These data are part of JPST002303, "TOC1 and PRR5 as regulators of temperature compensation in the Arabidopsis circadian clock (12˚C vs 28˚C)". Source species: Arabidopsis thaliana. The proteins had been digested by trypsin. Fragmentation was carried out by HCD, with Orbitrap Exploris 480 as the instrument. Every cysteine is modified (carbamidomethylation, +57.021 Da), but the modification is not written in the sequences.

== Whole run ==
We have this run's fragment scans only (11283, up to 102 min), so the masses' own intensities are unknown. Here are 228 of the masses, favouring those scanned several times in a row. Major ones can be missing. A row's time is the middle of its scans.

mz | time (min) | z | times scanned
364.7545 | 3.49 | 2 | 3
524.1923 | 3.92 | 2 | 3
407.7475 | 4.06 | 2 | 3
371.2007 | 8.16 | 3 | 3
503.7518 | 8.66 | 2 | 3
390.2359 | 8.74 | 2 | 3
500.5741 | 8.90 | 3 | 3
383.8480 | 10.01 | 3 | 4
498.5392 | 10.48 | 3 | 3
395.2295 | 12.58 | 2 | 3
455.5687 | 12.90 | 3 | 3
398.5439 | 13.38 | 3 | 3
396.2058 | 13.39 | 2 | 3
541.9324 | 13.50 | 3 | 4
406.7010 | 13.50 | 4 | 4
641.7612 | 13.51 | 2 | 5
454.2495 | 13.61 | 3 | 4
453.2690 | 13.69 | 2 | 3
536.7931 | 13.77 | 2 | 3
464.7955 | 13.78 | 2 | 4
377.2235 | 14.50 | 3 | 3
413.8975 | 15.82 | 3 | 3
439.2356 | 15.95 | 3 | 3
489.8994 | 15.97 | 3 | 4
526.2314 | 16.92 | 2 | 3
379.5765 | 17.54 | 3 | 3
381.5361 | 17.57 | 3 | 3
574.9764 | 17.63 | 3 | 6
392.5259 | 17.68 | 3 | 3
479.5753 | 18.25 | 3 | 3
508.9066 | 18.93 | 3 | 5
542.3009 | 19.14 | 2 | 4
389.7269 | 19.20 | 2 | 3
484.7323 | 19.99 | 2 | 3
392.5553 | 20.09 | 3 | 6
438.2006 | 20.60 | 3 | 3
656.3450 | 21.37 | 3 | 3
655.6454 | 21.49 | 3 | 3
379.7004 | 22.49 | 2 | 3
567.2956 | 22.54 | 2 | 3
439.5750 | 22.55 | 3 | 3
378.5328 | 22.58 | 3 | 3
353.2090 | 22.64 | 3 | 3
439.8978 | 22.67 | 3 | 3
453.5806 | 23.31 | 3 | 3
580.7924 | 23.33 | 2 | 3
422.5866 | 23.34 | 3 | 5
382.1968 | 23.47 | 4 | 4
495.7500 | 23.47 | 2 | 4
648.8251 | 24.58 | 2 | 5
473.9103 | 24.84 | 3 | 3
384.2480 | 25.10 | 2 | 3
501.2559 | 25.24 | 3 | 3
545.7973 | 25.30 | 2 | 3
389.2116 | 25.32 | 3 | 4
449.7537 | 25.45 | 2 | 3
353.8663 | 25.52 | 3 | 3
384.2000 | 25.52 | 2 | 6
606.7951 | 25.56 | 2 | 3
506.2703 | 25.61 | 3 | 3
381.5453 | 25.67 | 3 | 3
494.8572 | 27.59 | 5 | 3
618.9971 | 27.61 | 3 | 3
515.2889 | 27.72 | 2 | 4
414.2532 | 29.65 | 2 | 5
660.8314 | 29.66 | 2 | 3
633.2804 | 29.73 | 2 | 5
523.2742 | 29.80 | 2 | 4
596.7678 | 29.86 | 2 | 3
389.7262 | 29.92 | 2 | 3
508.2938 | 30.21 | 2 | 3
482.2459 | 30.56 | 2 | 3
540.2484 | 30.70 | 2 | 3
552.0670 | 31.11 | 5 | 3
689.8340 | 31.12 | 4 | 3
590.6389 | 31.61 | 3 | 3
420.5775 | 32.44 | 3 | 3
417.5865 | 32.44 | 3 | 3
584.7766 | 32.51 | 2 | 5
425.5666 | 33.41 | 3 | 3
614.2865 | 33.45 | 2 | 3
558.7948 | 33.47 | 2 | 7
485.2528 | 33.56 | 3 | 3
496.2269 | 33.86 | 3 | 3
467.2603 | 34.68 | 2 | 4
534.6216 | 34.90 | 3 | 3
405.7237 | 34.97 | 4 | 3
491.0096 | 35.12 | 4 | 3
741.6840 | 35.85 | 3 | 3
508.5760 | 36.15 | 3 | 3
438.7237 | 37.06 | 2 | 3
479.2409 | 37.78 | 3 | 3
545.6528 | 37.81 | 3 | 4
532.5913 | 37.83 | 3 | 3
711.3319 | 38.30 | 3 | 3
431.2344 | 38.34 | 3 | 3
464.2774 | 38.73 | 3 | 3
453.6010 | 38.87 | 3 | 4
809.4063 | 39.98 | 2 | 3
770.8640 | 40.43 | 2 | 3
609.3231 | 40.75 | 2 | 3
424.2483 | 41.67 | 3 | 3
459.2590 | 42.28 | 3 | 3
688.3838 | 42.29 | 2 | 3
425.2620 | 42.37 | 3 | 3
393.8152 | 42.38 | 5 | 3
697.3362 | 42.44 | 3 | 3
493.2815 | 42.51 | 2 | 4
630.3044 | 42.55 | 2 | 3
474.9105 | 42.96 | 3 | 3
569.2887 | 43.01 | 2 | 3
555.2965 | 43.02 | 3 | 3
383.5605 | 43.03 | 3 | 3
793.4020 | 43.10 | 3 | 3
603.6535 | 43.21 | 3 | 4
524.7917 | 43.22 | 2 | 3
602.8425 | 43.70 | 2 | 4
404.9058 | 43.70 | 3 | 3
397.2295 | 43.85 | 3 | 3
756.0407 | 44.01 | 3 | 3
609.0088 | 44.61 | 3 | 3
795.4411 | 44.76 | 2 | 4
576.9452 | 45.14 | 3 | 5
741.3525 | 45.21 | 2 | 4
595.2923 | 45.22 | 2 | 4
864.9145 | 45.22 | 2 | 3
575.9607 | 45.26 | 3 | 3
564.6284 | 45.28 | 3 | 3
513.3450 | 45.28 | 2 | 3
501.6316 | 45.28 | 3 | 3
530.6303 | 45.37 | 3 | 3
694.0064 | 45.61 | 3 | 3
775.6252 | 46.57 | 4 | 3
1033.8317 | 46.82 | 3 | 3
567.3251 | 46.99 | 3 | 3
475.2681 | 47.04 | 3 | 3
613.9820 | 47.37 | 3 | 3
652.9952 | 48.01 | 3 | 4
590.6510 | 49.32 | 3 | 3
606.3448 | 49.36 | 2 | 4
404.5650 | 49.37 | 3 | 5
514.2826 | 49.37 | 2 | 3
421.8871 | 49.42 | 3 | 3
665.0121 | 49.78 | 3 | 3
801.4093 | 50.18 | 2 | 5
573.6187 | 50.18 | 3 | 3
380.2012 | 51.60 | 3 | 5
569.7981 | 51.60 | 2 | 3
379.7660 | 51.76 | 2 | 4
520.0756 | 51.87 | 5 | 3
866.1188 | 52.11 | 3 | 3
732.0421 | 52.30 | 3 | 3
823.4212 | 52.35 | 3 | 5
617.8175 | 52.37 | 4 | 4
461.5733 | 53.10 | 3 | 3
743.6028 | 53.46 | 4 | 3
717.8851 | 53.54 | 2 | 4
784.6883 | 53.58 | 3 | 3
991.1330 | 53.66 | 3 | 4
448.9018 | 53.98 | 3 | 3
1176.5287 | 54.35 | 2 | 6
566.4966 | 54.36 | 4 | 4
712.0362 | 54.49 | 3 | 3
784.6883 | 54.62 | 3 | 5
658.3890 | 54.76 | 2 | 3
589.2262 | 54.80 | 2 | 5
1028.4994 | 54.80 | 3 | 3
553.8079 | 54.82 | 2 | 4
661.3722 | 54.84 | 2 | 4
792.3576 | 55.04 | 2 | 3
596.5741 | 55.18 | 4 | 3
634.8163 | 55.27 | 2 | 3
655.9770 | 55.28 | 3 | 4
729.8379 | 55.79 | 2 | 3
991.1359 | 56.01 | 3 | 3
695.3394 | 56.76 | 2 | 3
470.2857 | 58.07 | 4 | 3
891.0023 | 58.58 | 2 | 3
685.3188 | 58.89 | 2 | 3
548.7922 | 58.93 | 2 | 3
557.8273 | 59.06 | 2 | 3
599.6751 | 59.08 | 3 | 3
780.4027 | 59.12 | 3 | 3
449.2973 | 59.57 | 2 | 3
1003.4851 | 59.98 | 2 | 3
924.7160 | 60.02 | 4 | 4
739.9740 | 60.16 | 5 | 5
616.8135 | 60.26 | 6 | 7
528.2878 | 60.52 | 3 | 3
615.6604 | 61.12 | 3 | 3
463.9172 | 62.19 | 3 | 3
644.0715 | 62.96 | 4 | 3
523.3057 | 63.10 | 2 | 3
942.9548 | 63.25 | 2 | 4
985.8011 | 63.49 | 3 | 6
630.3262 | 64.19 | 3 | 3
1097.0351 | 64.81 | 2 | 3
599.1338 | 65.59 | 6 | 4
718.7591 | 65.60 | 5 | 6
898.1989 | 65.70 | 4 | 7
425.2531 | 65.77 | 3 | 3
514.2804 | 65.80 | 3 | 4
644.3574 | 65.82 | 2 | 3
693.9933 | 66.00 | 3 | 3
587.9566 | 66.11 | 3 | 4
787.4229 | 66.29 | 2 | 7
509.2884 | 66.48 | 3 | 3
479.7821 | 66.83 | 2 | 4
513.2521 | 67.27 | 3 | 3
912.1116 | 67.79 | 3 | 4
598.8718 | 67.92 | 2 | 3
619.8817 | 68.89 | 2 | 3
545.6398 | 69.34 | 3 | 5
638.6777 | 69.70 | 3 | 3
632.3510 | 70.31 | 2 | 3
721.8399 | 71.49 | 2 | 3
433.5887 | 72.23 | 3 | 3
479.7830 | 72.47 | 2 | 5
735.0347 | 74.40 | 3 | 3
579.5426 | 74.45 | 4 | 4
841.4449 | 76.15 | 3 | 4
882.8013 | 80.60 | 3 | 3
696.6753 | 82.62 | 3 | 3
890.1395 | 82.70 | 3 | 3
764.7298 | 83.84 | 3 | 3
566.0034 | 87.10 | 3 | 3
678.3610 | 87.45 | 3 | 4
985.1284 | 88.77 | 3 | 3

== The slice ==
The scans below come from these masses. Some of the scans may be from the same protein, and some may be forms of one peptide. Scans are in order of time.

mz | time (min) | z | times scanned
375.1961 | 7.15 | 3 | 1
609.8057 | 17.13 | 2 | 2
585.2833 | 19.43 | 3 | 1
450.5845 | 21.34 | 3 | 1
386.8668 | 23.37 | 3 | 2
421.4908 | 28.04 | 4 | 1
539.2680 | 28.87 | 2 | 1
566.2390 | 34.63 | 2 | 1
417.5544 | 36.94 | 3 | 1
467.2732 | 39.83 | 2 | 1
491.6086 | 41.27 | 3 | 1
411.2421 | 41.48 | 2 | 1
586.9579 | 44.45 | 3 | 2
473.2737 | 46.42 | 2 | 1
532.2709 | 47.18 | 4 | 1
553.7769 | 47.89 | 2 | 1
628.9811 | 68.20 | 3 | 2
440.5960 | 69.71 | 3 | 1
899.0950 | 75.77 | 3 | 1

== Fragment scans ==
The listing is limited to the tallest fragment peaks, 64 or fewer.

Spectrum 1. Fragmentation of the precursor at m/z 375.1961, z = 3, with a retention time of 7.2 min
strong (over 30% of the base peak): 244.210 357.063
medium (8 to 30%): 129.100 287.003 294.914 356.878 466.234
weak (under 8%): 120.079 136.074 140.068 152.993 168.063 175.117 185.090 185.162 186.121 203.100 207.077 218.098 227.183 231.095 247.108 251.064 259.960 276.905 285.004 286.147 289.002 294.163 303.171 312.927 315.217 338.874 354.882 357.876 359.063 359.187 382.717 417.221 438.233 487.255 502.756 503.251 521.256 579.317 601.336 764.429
Best hit: TEEGKIYQR
Confidence in the match: 90%
Also possible: none
Protein: Succinate dehydrogenase [ubiquinone] flavoprotein subunit 1, mitochondrial (SDH1-1, O82663)
Annotated peaks:
- Imm-Y, 136.074
- y1, 175.117
- a2, 203.100
- b2, 231.095
- y2-NH3, 286.147
- y2, 303.171
- y6²⁺, 382.717
- y7-H2O²⁺, 438.233
- y3, 466.234
- y8-H2O²⁺, 502.756
- y8-NH3²⁺, 503.251
- y4, 579.317
- y6, 764.429

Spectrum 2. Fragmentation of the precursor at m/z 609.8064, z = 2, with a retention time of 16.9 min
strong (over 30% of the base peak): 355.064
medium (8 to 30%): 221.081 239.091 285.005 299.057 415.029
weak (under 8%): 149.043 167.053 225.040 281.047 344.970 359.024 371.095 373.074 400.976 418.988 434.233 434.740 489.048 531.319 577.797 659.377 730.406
Best hit: FGM[Oxidation]HAQVGTVR
Confidence in the match: 90%
Also possible: none
Protein: Magnesium-chelatase subunit ChlI-1, chloroplastic (CHLI1, P16127) (or a close relative)
Annotated peaks:
- y5, 531.319
- y6, 659.377
- y7, 730.406

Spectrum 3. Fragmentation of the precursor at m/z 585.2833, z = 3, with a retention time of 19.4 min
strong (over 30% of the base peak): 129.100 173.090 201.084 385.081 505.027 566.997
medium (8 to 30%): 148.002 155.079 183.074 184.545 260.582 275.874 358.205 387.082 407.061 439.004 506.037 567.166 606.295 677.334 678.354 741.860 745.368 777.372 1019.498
Best hit: EAAEAAKEFEKQM[Oxidation]QK
Confidence in the match: 90%
Also possible: none
Protein: Protein PLASTID TRANSCRIPTIONALLY ACTIVE 16, chloroplastic (PTAC16, Q9STF2)
Annotated peaks:
- y1-H2O, 129.100
- a2, 173.090
- b2-H2O, 183.074
- b2, 201.084
- y3-CH4SO, 358.205
- y9²⁺, 606.295
- y11²⁺, 677.334
- y5, 678.354
- y12²⁺, 741.860
- y13²⁺, 777.372
- y8-CH4SO, 1019.498

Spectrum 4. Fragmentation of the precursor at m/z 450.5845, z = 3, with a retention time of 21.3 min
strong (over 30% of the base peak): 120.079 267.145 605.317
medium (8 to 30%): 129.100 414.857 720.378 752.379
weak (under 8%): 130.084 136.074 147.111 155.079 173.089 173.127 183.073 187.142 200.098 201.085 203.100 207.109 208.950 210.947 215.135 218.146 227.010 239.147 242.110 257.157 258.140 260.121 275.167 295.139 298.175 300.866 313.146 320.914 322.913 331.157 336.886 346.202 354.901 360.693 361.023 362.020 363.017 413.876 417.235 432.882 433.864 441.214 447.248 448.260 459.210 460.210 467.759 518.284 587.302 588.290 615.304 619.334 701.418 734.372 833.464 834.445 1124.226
Best hit: EAITTITGKSEAK with an M+1 precursor
Confidence in the match: 90%
Also possible: none
Protein: Large ribosomal subunit protein uL1z (RPL10AA, Q8VZB9)
Annotated peaks:
- y1-H2O, 129.100
- y1-NH3, 130.084
- y1, 147.111
- a2, 173.089
- b2-H2O, 183.073
- b2, 201.085
- y2, 218.146
- y7²⁺, 360.693
- y8²⁺, 417.235
- y9²⁺, 467.759
- y10²⁺, 518.284
- y6, 619.334
- y7, 720.378
- y8, 833.464

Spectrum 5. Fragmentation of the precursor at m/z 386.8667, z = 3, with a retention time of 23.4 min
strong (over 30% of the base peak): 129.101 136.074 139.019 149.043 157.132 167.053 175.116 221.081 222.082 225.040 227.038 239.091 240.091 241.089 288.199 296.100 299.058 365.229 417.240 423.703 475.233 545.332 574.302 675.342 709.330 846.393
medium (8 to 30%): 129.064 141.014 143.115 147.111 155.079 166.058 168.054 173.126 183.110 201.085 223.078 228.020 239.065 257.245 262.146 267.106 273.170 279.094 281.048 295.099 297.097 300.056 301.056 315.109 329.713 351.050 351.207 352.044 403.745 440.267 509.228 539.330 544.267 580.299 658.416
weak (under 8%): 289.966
Best hit: no confident match

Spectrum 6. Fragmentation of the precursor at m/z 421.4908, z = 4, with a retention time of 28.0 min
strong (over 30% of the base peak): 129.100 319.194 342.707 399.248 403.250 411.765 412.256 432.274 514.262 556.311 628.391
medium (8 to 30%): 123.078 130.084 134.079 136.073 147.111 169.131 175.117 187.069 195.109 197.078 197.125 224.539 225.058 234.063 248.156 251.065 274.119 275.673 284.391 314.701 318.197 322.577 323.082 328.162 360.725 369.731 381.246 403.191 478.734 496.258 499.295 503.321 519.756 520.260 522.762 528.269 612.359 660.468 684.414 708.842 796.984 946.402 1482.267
Best hit: ERVEKGEQVPVIATK
Confidence in the match: 90%
Also possible: none
Protein: Magnesium-chelatase subunit ChlI-1, chloroplastic (CHLI1, P16127)
Annotated peaks:
- y1-H2O, 129.100
- y1-NH3, 130.084
- y1, 147.111
- y2, 248.156
- y6²⁺, 314.701
- y3, 319.194
- internal-PVIA, 381.246
- y4, 432.274
- b8²⁺, 478.734
- b4, 514.262
- b9-NH3²⁺, 519.756
- b9-NH3²⁺ isotope, 520.260
- b9²⁺, 528.269
- y6, 628.391

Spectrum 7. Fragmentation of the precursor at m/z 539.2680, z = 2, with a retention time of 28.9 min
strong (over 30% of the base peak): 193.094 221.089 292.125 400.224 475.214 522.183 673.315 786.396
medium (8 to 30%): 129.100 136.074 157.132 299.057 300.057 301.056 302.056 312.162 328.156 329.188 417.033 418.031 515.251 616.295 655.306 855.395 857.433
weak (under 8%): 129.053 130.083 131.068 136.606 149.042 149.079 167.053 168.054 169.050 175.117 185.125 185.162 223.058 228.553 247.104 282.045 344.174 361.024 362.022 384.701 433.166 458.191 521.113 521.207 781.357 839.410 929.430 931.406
Best hit: GYALGTDAPGR
Confidence in the match: 99%
Also possible: none
Protein: Myrosinase 1 (TGG1, P37702) (or a close relative)
Annotated peaks:
- Imm-Y, 136.074
- internal-AL-CO, 157.132
- y1, 175.117
- internal-AL, 185.125
- a2, 193.094
- b2, 221.089
- b3, 292.125
- y3-NH3, 312.162
- y7-H2O²⁺, 328.156
- y3, 329.188
- y8-H2O²⁺, 384.701
- y4, 400.224
- y5, 515.251
- y6, 616.295
- y7-H2O, 655.306
- y7, 673.315
- y8, 786.396
- y9, 857.433

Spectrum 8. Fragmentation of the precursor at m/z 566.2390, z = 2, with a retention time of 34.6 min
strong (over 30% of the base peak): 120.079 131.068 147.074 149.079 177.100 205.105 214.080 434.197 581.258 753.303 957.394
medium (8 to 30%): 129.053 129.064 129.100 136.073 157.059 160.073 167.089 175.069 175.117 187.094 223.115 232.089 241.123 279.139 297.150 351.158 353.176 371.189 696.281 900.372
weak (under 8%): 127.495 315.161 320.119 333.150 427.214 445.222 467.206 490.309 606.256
Best hit: SSGFGDFGSDR
Confidence in the match: 99%
Also possible: none
Protein: DEAD-box ATP-dependent RNA helicase 53, mitochondrial (RH53, Q9LUW5)
Annotated peaks:
- Imm-F, 120.079
- a2, 147.074
- b2-H2O, 157.059
- b2, 175.069
- y1, 175.117
- b3-H2O, 214.080
- b3, 232.089
- internal-FGD, 320.119
- y4, 434.197
- y5, 581.258
- y6, 696.281
- y7, 753.303
- y8, 900.372
- y9, 957.394

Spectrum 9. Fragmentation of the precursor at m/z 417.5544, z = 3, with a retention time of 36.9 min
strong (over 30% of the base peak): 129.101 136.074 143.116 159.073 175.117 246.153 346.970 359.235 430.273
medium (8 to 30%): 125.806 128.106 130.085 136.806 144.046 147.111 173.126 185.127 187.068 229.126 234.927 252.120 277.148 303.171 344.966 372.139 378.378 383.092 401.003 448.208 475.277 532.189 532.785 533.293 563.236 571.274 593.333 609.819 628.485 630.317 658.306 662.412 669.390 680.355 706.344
Best hit: DADRLSYALAR
Confidence in the match: 99%
Also possible: none
Protein: DEAD-box ATP-dependent RNA helicase 53, mitochondrial (RH53, Q9LUW5)
Annotated peaks:
- Imm-Y, 136.074
- a2, 159.073
- y1, 175.117
- internal-AL, 185.127
- b2, 187.068
- y2-NH3, 229.126
- y2, 246.153
- y3, 359.235
- y4, 430.273
- y8²⁺, 475.277
- y9²⁺, 532.785
- b5, 571.274
- y5, 593.333
- a6, 630.317
- b6, 658.306

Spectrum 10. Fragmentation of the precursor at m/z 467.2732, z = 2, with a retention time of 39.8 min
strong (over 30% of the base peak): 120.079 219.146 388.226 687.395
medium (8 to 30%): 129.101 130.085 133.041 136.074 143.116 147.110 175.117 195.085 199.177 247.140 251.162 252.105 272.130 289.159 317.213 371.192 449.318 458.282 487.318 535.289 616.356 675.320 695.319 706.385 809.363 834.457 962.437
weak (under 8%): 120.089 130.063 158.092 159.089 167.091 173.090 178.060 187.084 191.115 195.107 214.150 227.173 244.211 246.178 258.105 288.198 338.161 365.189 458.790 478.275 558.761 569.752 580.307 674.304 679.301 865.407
Best hit: VFAEGIAVK
Confidence in the match: 99%
Also possible: none
Protein: Peroxisomal fatty acid beta-oxidation multifunctional protein MFP2 (MFP2, Q9ZPI5)
Annotated peaks:
- Imm-F, 120.079
- y1-H2O, 129.101
- y1-NH3, 130.085
- y1, 147.110
- a2, 219.146
- y2, 246.178
- b2, 247.140
- internal-AEG, 258.105
- y3, 317.213
- y5, 487.318
- y6, 616.356
- y7, 687.395
- y8, 834.457
Probably mixed in: IIGHGINCFVNR, charge 3, m/z 467.25; its peaks: y1 175.117, b2 227.173, y2 289.159, y3 388.226, y4 535.289, y5 695.319, y6 809.363

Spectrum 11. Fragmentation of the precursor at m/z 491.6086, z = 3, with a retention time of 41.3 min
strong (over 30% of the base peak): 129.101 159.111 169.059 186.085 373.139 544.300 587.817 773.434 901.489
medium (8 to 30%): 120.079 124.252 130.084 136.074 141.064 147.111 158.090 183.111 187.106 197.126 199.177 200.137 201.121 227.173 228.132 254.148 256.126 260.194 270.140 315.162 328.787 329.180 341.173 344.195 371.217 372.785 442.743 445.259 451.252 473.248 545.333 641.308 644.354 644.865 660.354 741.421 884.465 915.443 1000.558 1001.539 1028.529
Best hit: ANLSSVQIDRELK
Confidence in the match: 99%
Also possible: none
Protein: Magnesium-chelatase subunit ChlI-1, chloroplastic (CHLI1, P16127)
Annotated peaks:
- y1-H2O, 129.101
- y1-NH3, 130.084
- y1, 147.111
- a2, 158.090
- b2-NH3, 169.059
- b2, 186.085
- y2, 260.194
- internal-NLS, 315.162
- y7-NH3²⁺, 442.743
- y7²⁺, 451.252
- y9²⁺, 544.300
- y4, 545.333
- y10²⁺, 587.817
- y11²⁺, 644.354
- y5, 660.354
- y6, 773.434
- y7-NH3, 884.465
- y7, 901.489
- y8, 1000.558

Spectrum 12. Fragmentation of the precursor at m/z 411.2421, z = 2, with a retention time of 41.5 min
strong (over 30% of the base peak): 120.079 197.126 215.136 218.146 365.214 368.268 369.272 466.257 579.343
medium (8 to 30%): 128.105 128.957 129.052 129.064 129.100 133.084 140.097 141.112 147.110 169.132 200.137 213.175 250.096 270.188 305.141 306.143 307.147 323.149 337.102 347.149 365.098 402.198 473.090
Best hit: EILTFAK
Confidence in the match: 90%
Also possible: none
Protein: Peroxisomal fatty acid beta-oxidation multifunctional protein MFP2 (MFP2, Q9ZPI5)
Annotated peaks:
- Imm-F, 120.079
- y1-H2O, 129.100
- y1, 147.110
- y2-H2O, 200.137
- a2, 215.136
- y2, 218.146
- y3, 365.214
- y4, 466.257
- y5, 579.343

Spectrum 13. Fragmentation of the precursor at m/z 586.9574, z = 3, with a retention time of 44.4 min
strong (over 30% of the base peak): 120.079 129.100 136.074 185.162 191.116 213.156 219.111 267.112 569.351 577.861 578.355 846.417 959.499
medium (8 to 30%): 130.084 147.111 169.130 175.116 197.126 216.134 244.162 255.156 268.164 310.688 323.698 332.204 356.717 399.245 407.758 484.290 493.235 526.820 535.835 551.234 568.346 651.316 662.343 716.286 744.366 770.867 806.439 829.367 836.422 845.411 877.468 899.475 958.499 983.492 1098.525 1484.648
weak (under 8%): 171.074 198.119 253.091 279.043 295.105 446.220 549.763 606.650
Best hit: AFGGQSLDFGKGGQAYR
Confidence in the match: 90%
Also possible: none
Protein: Succinate dehydrogenase [ubiquinone] flavoprotein subunit 1, mitochondrial (SDH1-1, O82663)
Annotated peaks:
- Imm-F, 120.079
- Imm-Y, 136.074
- y1, 175.116
- a2, 191.116
- b2, 219.111
- y10²⁺, 549.763
- y6, 651.316
- y15²⁺, 770.867
- y8, 836.422
- y9, 983.492
- y10, 1098.525

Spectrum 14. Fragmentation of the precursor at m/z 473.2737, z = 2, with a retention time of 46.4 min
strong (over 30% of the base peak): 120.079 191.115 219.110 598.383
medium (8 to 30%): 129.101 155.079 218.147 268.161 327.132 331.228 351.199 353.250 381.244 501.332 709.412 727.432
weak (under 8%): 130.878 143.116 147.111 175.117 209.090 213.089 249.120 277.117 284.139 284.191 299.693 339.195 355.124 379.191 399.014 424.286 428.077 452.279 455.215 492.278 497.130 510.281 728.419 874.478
Best hit: AFEPGLLAK
Confidence in the match: 99%
Also possible: none
Protein: Magnesium-chelatase subunit ChlI-1, chloroplastic (CHLI1, P16127) (or a close relative)
Annotated peaks:
- Imm-F, 120.079
- y1-H2O, 129.101
- y1, 147.111
- internal-PG, 155.079
- a2, 191.115
- y2, 218.147
- b2, 219.110
- internal-FE-CO, 249.120
- internal-PGL, 268.161
- internal-FE, 277.117
- internal-GLL, 284.191
- y6²⁺, 299.693
- y3, 331.228
- internal-PGLL, 381.244
- internal-PGLLA, 452.279
- y5, 501.332
- y6, 598.383
- y7-H2O, 709.412

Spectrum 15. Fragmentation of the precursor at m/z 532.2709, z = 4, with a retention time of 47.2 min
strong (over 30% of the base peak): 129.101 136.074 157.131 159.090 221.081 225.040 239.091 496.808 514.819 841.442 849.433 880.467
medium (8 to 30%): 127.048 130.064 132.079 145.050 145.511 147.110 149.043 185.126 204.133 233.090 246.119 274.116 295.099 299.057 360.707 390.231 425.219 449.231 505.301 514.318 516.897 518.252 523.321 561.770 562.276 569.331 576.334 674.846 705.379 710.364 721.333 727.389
Best hit: ALRLDTGNYSWGSEATTRK
Confidence in the match: 90%
Also possible: none
Protein: Small ribosomal subunit protein eS8z (RPS8A, Q93VG5)
Annotated peaks:
- y1-H2O, 129.101
- Imm-Y, 136.074
- y1, 147.110
- a2, 157.131
- Imm-W, 159.090
- b2, 185.126
- internal-SW-CO, 246.119
- internal-SW, 274.116
- y8²⁺, 425.219
- y4, 505.301
- y9²⁺, 518.252
- y10²⁺, 561.770
- y10²⁺ isotope, 562.276
- b5, 569.331
- y5, 576.334
- y6, 705.379
- b7-NH3, 710.364
- b7, 727.389
- b8, 841.442
- y8, 849.433

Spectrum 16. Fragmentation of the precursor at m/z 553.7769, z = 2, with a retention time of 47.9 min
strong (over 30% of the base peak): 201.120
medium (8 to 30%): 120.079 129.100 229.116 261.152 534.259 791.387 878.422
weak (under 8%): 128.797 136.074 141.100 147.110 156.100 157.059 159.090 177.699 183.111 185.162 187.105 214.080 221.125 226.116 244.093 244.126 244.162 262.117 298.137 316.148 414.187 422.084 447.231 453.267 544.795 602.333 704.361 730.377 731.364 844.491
Best hit: DISSGLSWNK
Confidence in the match: 99%
Also possible: none
Protein: Protein PLASTID TRANSCRIPTIONALLY ACTIVE 16, chloroplastic (PTAC16, Q9STF2)
Annotated peaks:
- y1-H2O, 129.100
- y1, 147.110
- Imm-W, 159.090
- a2, 201.120
- b2, 229.116
- y2-NH3, 244.126
- y2, 261.152
- b3-H2O, 298.137
- b3, 316.148
- y3, 447.231
- y4, 534.259
- y6, 704.361
- y7, 791.387
- y8, 878.422

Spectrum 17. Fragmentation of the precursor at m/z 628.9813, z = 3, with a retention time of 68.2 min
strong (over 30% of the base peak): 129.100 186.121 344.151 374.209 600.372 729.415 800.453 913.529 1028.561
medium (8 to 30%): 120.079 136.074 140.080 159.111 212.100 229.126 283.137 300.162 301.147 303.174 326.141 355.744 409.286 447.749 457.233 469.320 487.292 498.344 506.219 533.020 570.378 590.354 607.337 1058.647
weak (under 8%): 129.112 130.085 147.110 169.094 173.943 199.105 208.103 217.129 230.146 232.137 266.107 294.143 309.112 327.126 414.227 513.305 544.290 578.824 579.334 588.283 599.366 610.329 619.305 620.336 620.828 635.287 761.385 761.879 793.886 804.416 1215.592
Best hit: GKNPFQFDFGKLPDM[Oxidation]K
Confidence in the match: 99%
Also possible: none
Protein: Protein PLASTID TRANSCRIPTIONALLY ACTIVE 16, chloroplastic (PTAC16, Q9STF2)
Annotated peaks:
- Imm-F, 120.079
- y1-H2O, 129.100
- y1-NH3, 130.085
- y1, 147.110
- b2-NH3, 169.094
- b2, 186.121
- y2-CH4SO, 230.146
- b3-NH3, 283.137
- y2, 294.143
- b3, 300.162
- y5-H2O²⁺, 301.147
- y4, 506.219
- y5, 619.305
- y7, 804.416

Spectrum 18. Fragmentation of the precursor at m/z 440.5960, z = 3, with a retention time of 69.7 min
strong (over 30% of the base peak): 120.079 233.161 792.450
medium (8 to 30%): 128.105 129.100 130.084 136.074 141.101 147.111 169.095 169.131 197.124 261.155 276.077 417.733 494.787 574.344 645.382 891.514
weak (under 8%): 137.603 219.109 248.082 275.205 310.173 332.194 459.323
Best hit: FIAPVFADLAKK
Confidence in the match: 99%
Also possible: none
Protein: Thioredoxin H3 (TRX3, Q42403)
Annotated peaks:
- Imm-F, 120.079
- y1-H2O, 129.100
- y1-NH3, 130.084
- internal-AP-CO, 141.101
- y1, 147.111
- internal-AP, 169.095
- internal-PV-CO, 169.131
- internal-PV, 197.124
- internal-FA, 219.109
- a2, 233.161
- b2, 261.155
- y2, 275.205
- b3, 332.194
- y4, 459.323
- y9²⁺, 494.787
- y5, 574.344
- y6, 645.382
- y7, 792.450
- y8, 891.514

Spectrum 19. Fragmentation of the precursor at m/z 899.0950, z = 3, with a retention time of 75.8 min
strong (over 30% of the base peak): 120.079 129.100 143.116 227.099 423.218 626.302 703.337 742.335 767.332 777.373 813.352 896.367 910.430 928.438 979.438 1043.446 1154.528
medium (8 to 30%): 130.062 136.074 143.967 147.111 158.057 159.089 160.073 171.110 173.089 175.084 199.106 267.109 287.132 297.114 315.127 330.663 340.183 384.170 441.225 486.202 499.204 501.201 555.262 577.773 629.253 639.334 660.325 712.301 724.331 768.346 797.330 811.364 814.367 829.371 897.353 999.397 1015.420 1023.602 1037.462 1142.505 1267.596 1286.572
Best hit: AYHEQLSVPEITNAVFEPASM[Oxidation]M[Oxidation]AK
Confidence in the match: 90%
Also possible: none
Protein: Tubulin alpha-5 chain (TUBA5, B9DHQ0)
Annotated peaks:
- Imm-F, 120.079
- y1-H2O, 129.100
- Imm-Y, 136.074
- y1, 147.111
- internal-TNA, 287.132
- internal-PEI, 340.183
- y7²⁺, 384.170
- internal-PEIT, 441.225
- b4, 501.201
- b10²⁺, 577.773
- internal-PEITNA, 626.302
- b5, 629.253
- y7-CH4SO, 703.337
- b6-H2O, 724.331
- b6, 742.335
- y7, 767.332
- b14²⁺, 777.373
- b7-H2O, 811.364
- b7, 829.371
- y8, 896.367
- b8-H2O, 910.430
- b8, 928.438
- y9-CH4SO, 979.438
- y9, 1043.446
- y10, 1142.505
- b10, 1154.528

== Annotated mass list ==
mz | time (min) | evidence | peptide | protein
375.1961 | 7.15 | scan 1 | TEEGKIYQR | SDH1-1
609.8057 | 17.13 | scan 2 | FGM[Oxidation]HAQVGTVR | CHLI1 (or a close relative)
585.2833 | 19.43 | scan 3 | EAAEAAKEFEKQM[Oxidation]QK | PTAC16
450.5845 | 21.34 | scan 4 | EAITTITGKSEAK with an M+1 precursor | RPL10AA
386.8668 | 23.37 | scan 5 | unknown | -
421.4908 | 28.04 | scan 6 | ERVEKGEQVPVIATK | CHLI1
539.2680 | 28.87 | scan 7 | GYALGTDAPGR | TGG1 (or a close relative)
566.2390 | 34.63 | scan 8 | SSGFGDFGSDR | RH53
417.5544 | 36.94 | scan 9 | DADRLSYALAR | RH53
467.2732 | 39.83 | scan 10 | VFAEGIAVK | MFP2
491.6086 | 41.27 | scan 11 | ANLSSVQIDRELK | CHLI1
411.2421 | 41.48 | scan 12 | EILTFAK | MFP2
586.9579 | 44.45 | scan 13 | AFGGQSLDFGKGGQAYR | SDH1-1
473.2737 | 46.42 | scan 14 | AFEPGLLAK | CHLI1 (or a close relative)
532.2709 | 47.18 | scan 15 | ALRLDTGNYSWGSEATTRK | RPS8A
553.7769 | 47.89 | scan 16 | DISSGLSWNK | PTAC16
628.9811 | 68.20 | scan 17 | GKNPFQFDFGKLPDM[Oxidation]K | PTAC16
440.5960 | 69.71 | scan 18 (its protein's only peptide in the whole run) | FIAPVFADLAKK | TRX3 (rests on one peptide)
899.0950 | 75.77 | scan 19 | AYHEQLSVPEITNAVFEPASM[Oxidation]M[Oxidation]AK | TUBA5

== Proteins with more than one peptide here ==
- Scans 1 and 13: 2 peptides of Succinate dehydrogenase [ubiquinone] flavoprotein subunit 1, mitochondrial (SDH1-1, O82663). These scans cover residues 151-176 of its 634 residues.
- Scans 2, 6, 11 and 14: 4 peptides of Magnesium-chelatase subunit ChlI-1, chloroplastic (CHLI1, P16127). These scans cover residues 163-177, 208-216, 283-293 and 335-347 of its 424 residues. 2 of the peptides could also come from a close relative.
- Scans 3, 16 and 17: 3 peptides of Protein PLASTID TRANSCRIPTIONALLY ACTIVE 16, chloroplastic (PTAC16, Q9STF2). These scans cover residues 53-68, 371-385 and 420-429 of its 510 residues.
- Scans 8 and 9: 2 peptides of DEAD-box ATP-dependent RNA helicase 53, mitochondrial (RH53, Q9LUW5). These scans cover residues 361-371 and 584-594 of its 616 residues.
- Scans 10 and 12: 2 peptides of Peroxisomal fatty acid beta-oxidation multifunctional protein MFP2 (MFP2, Q9ZPI5). These scans cover residues 229-235 and 642-650 of its 725 residues.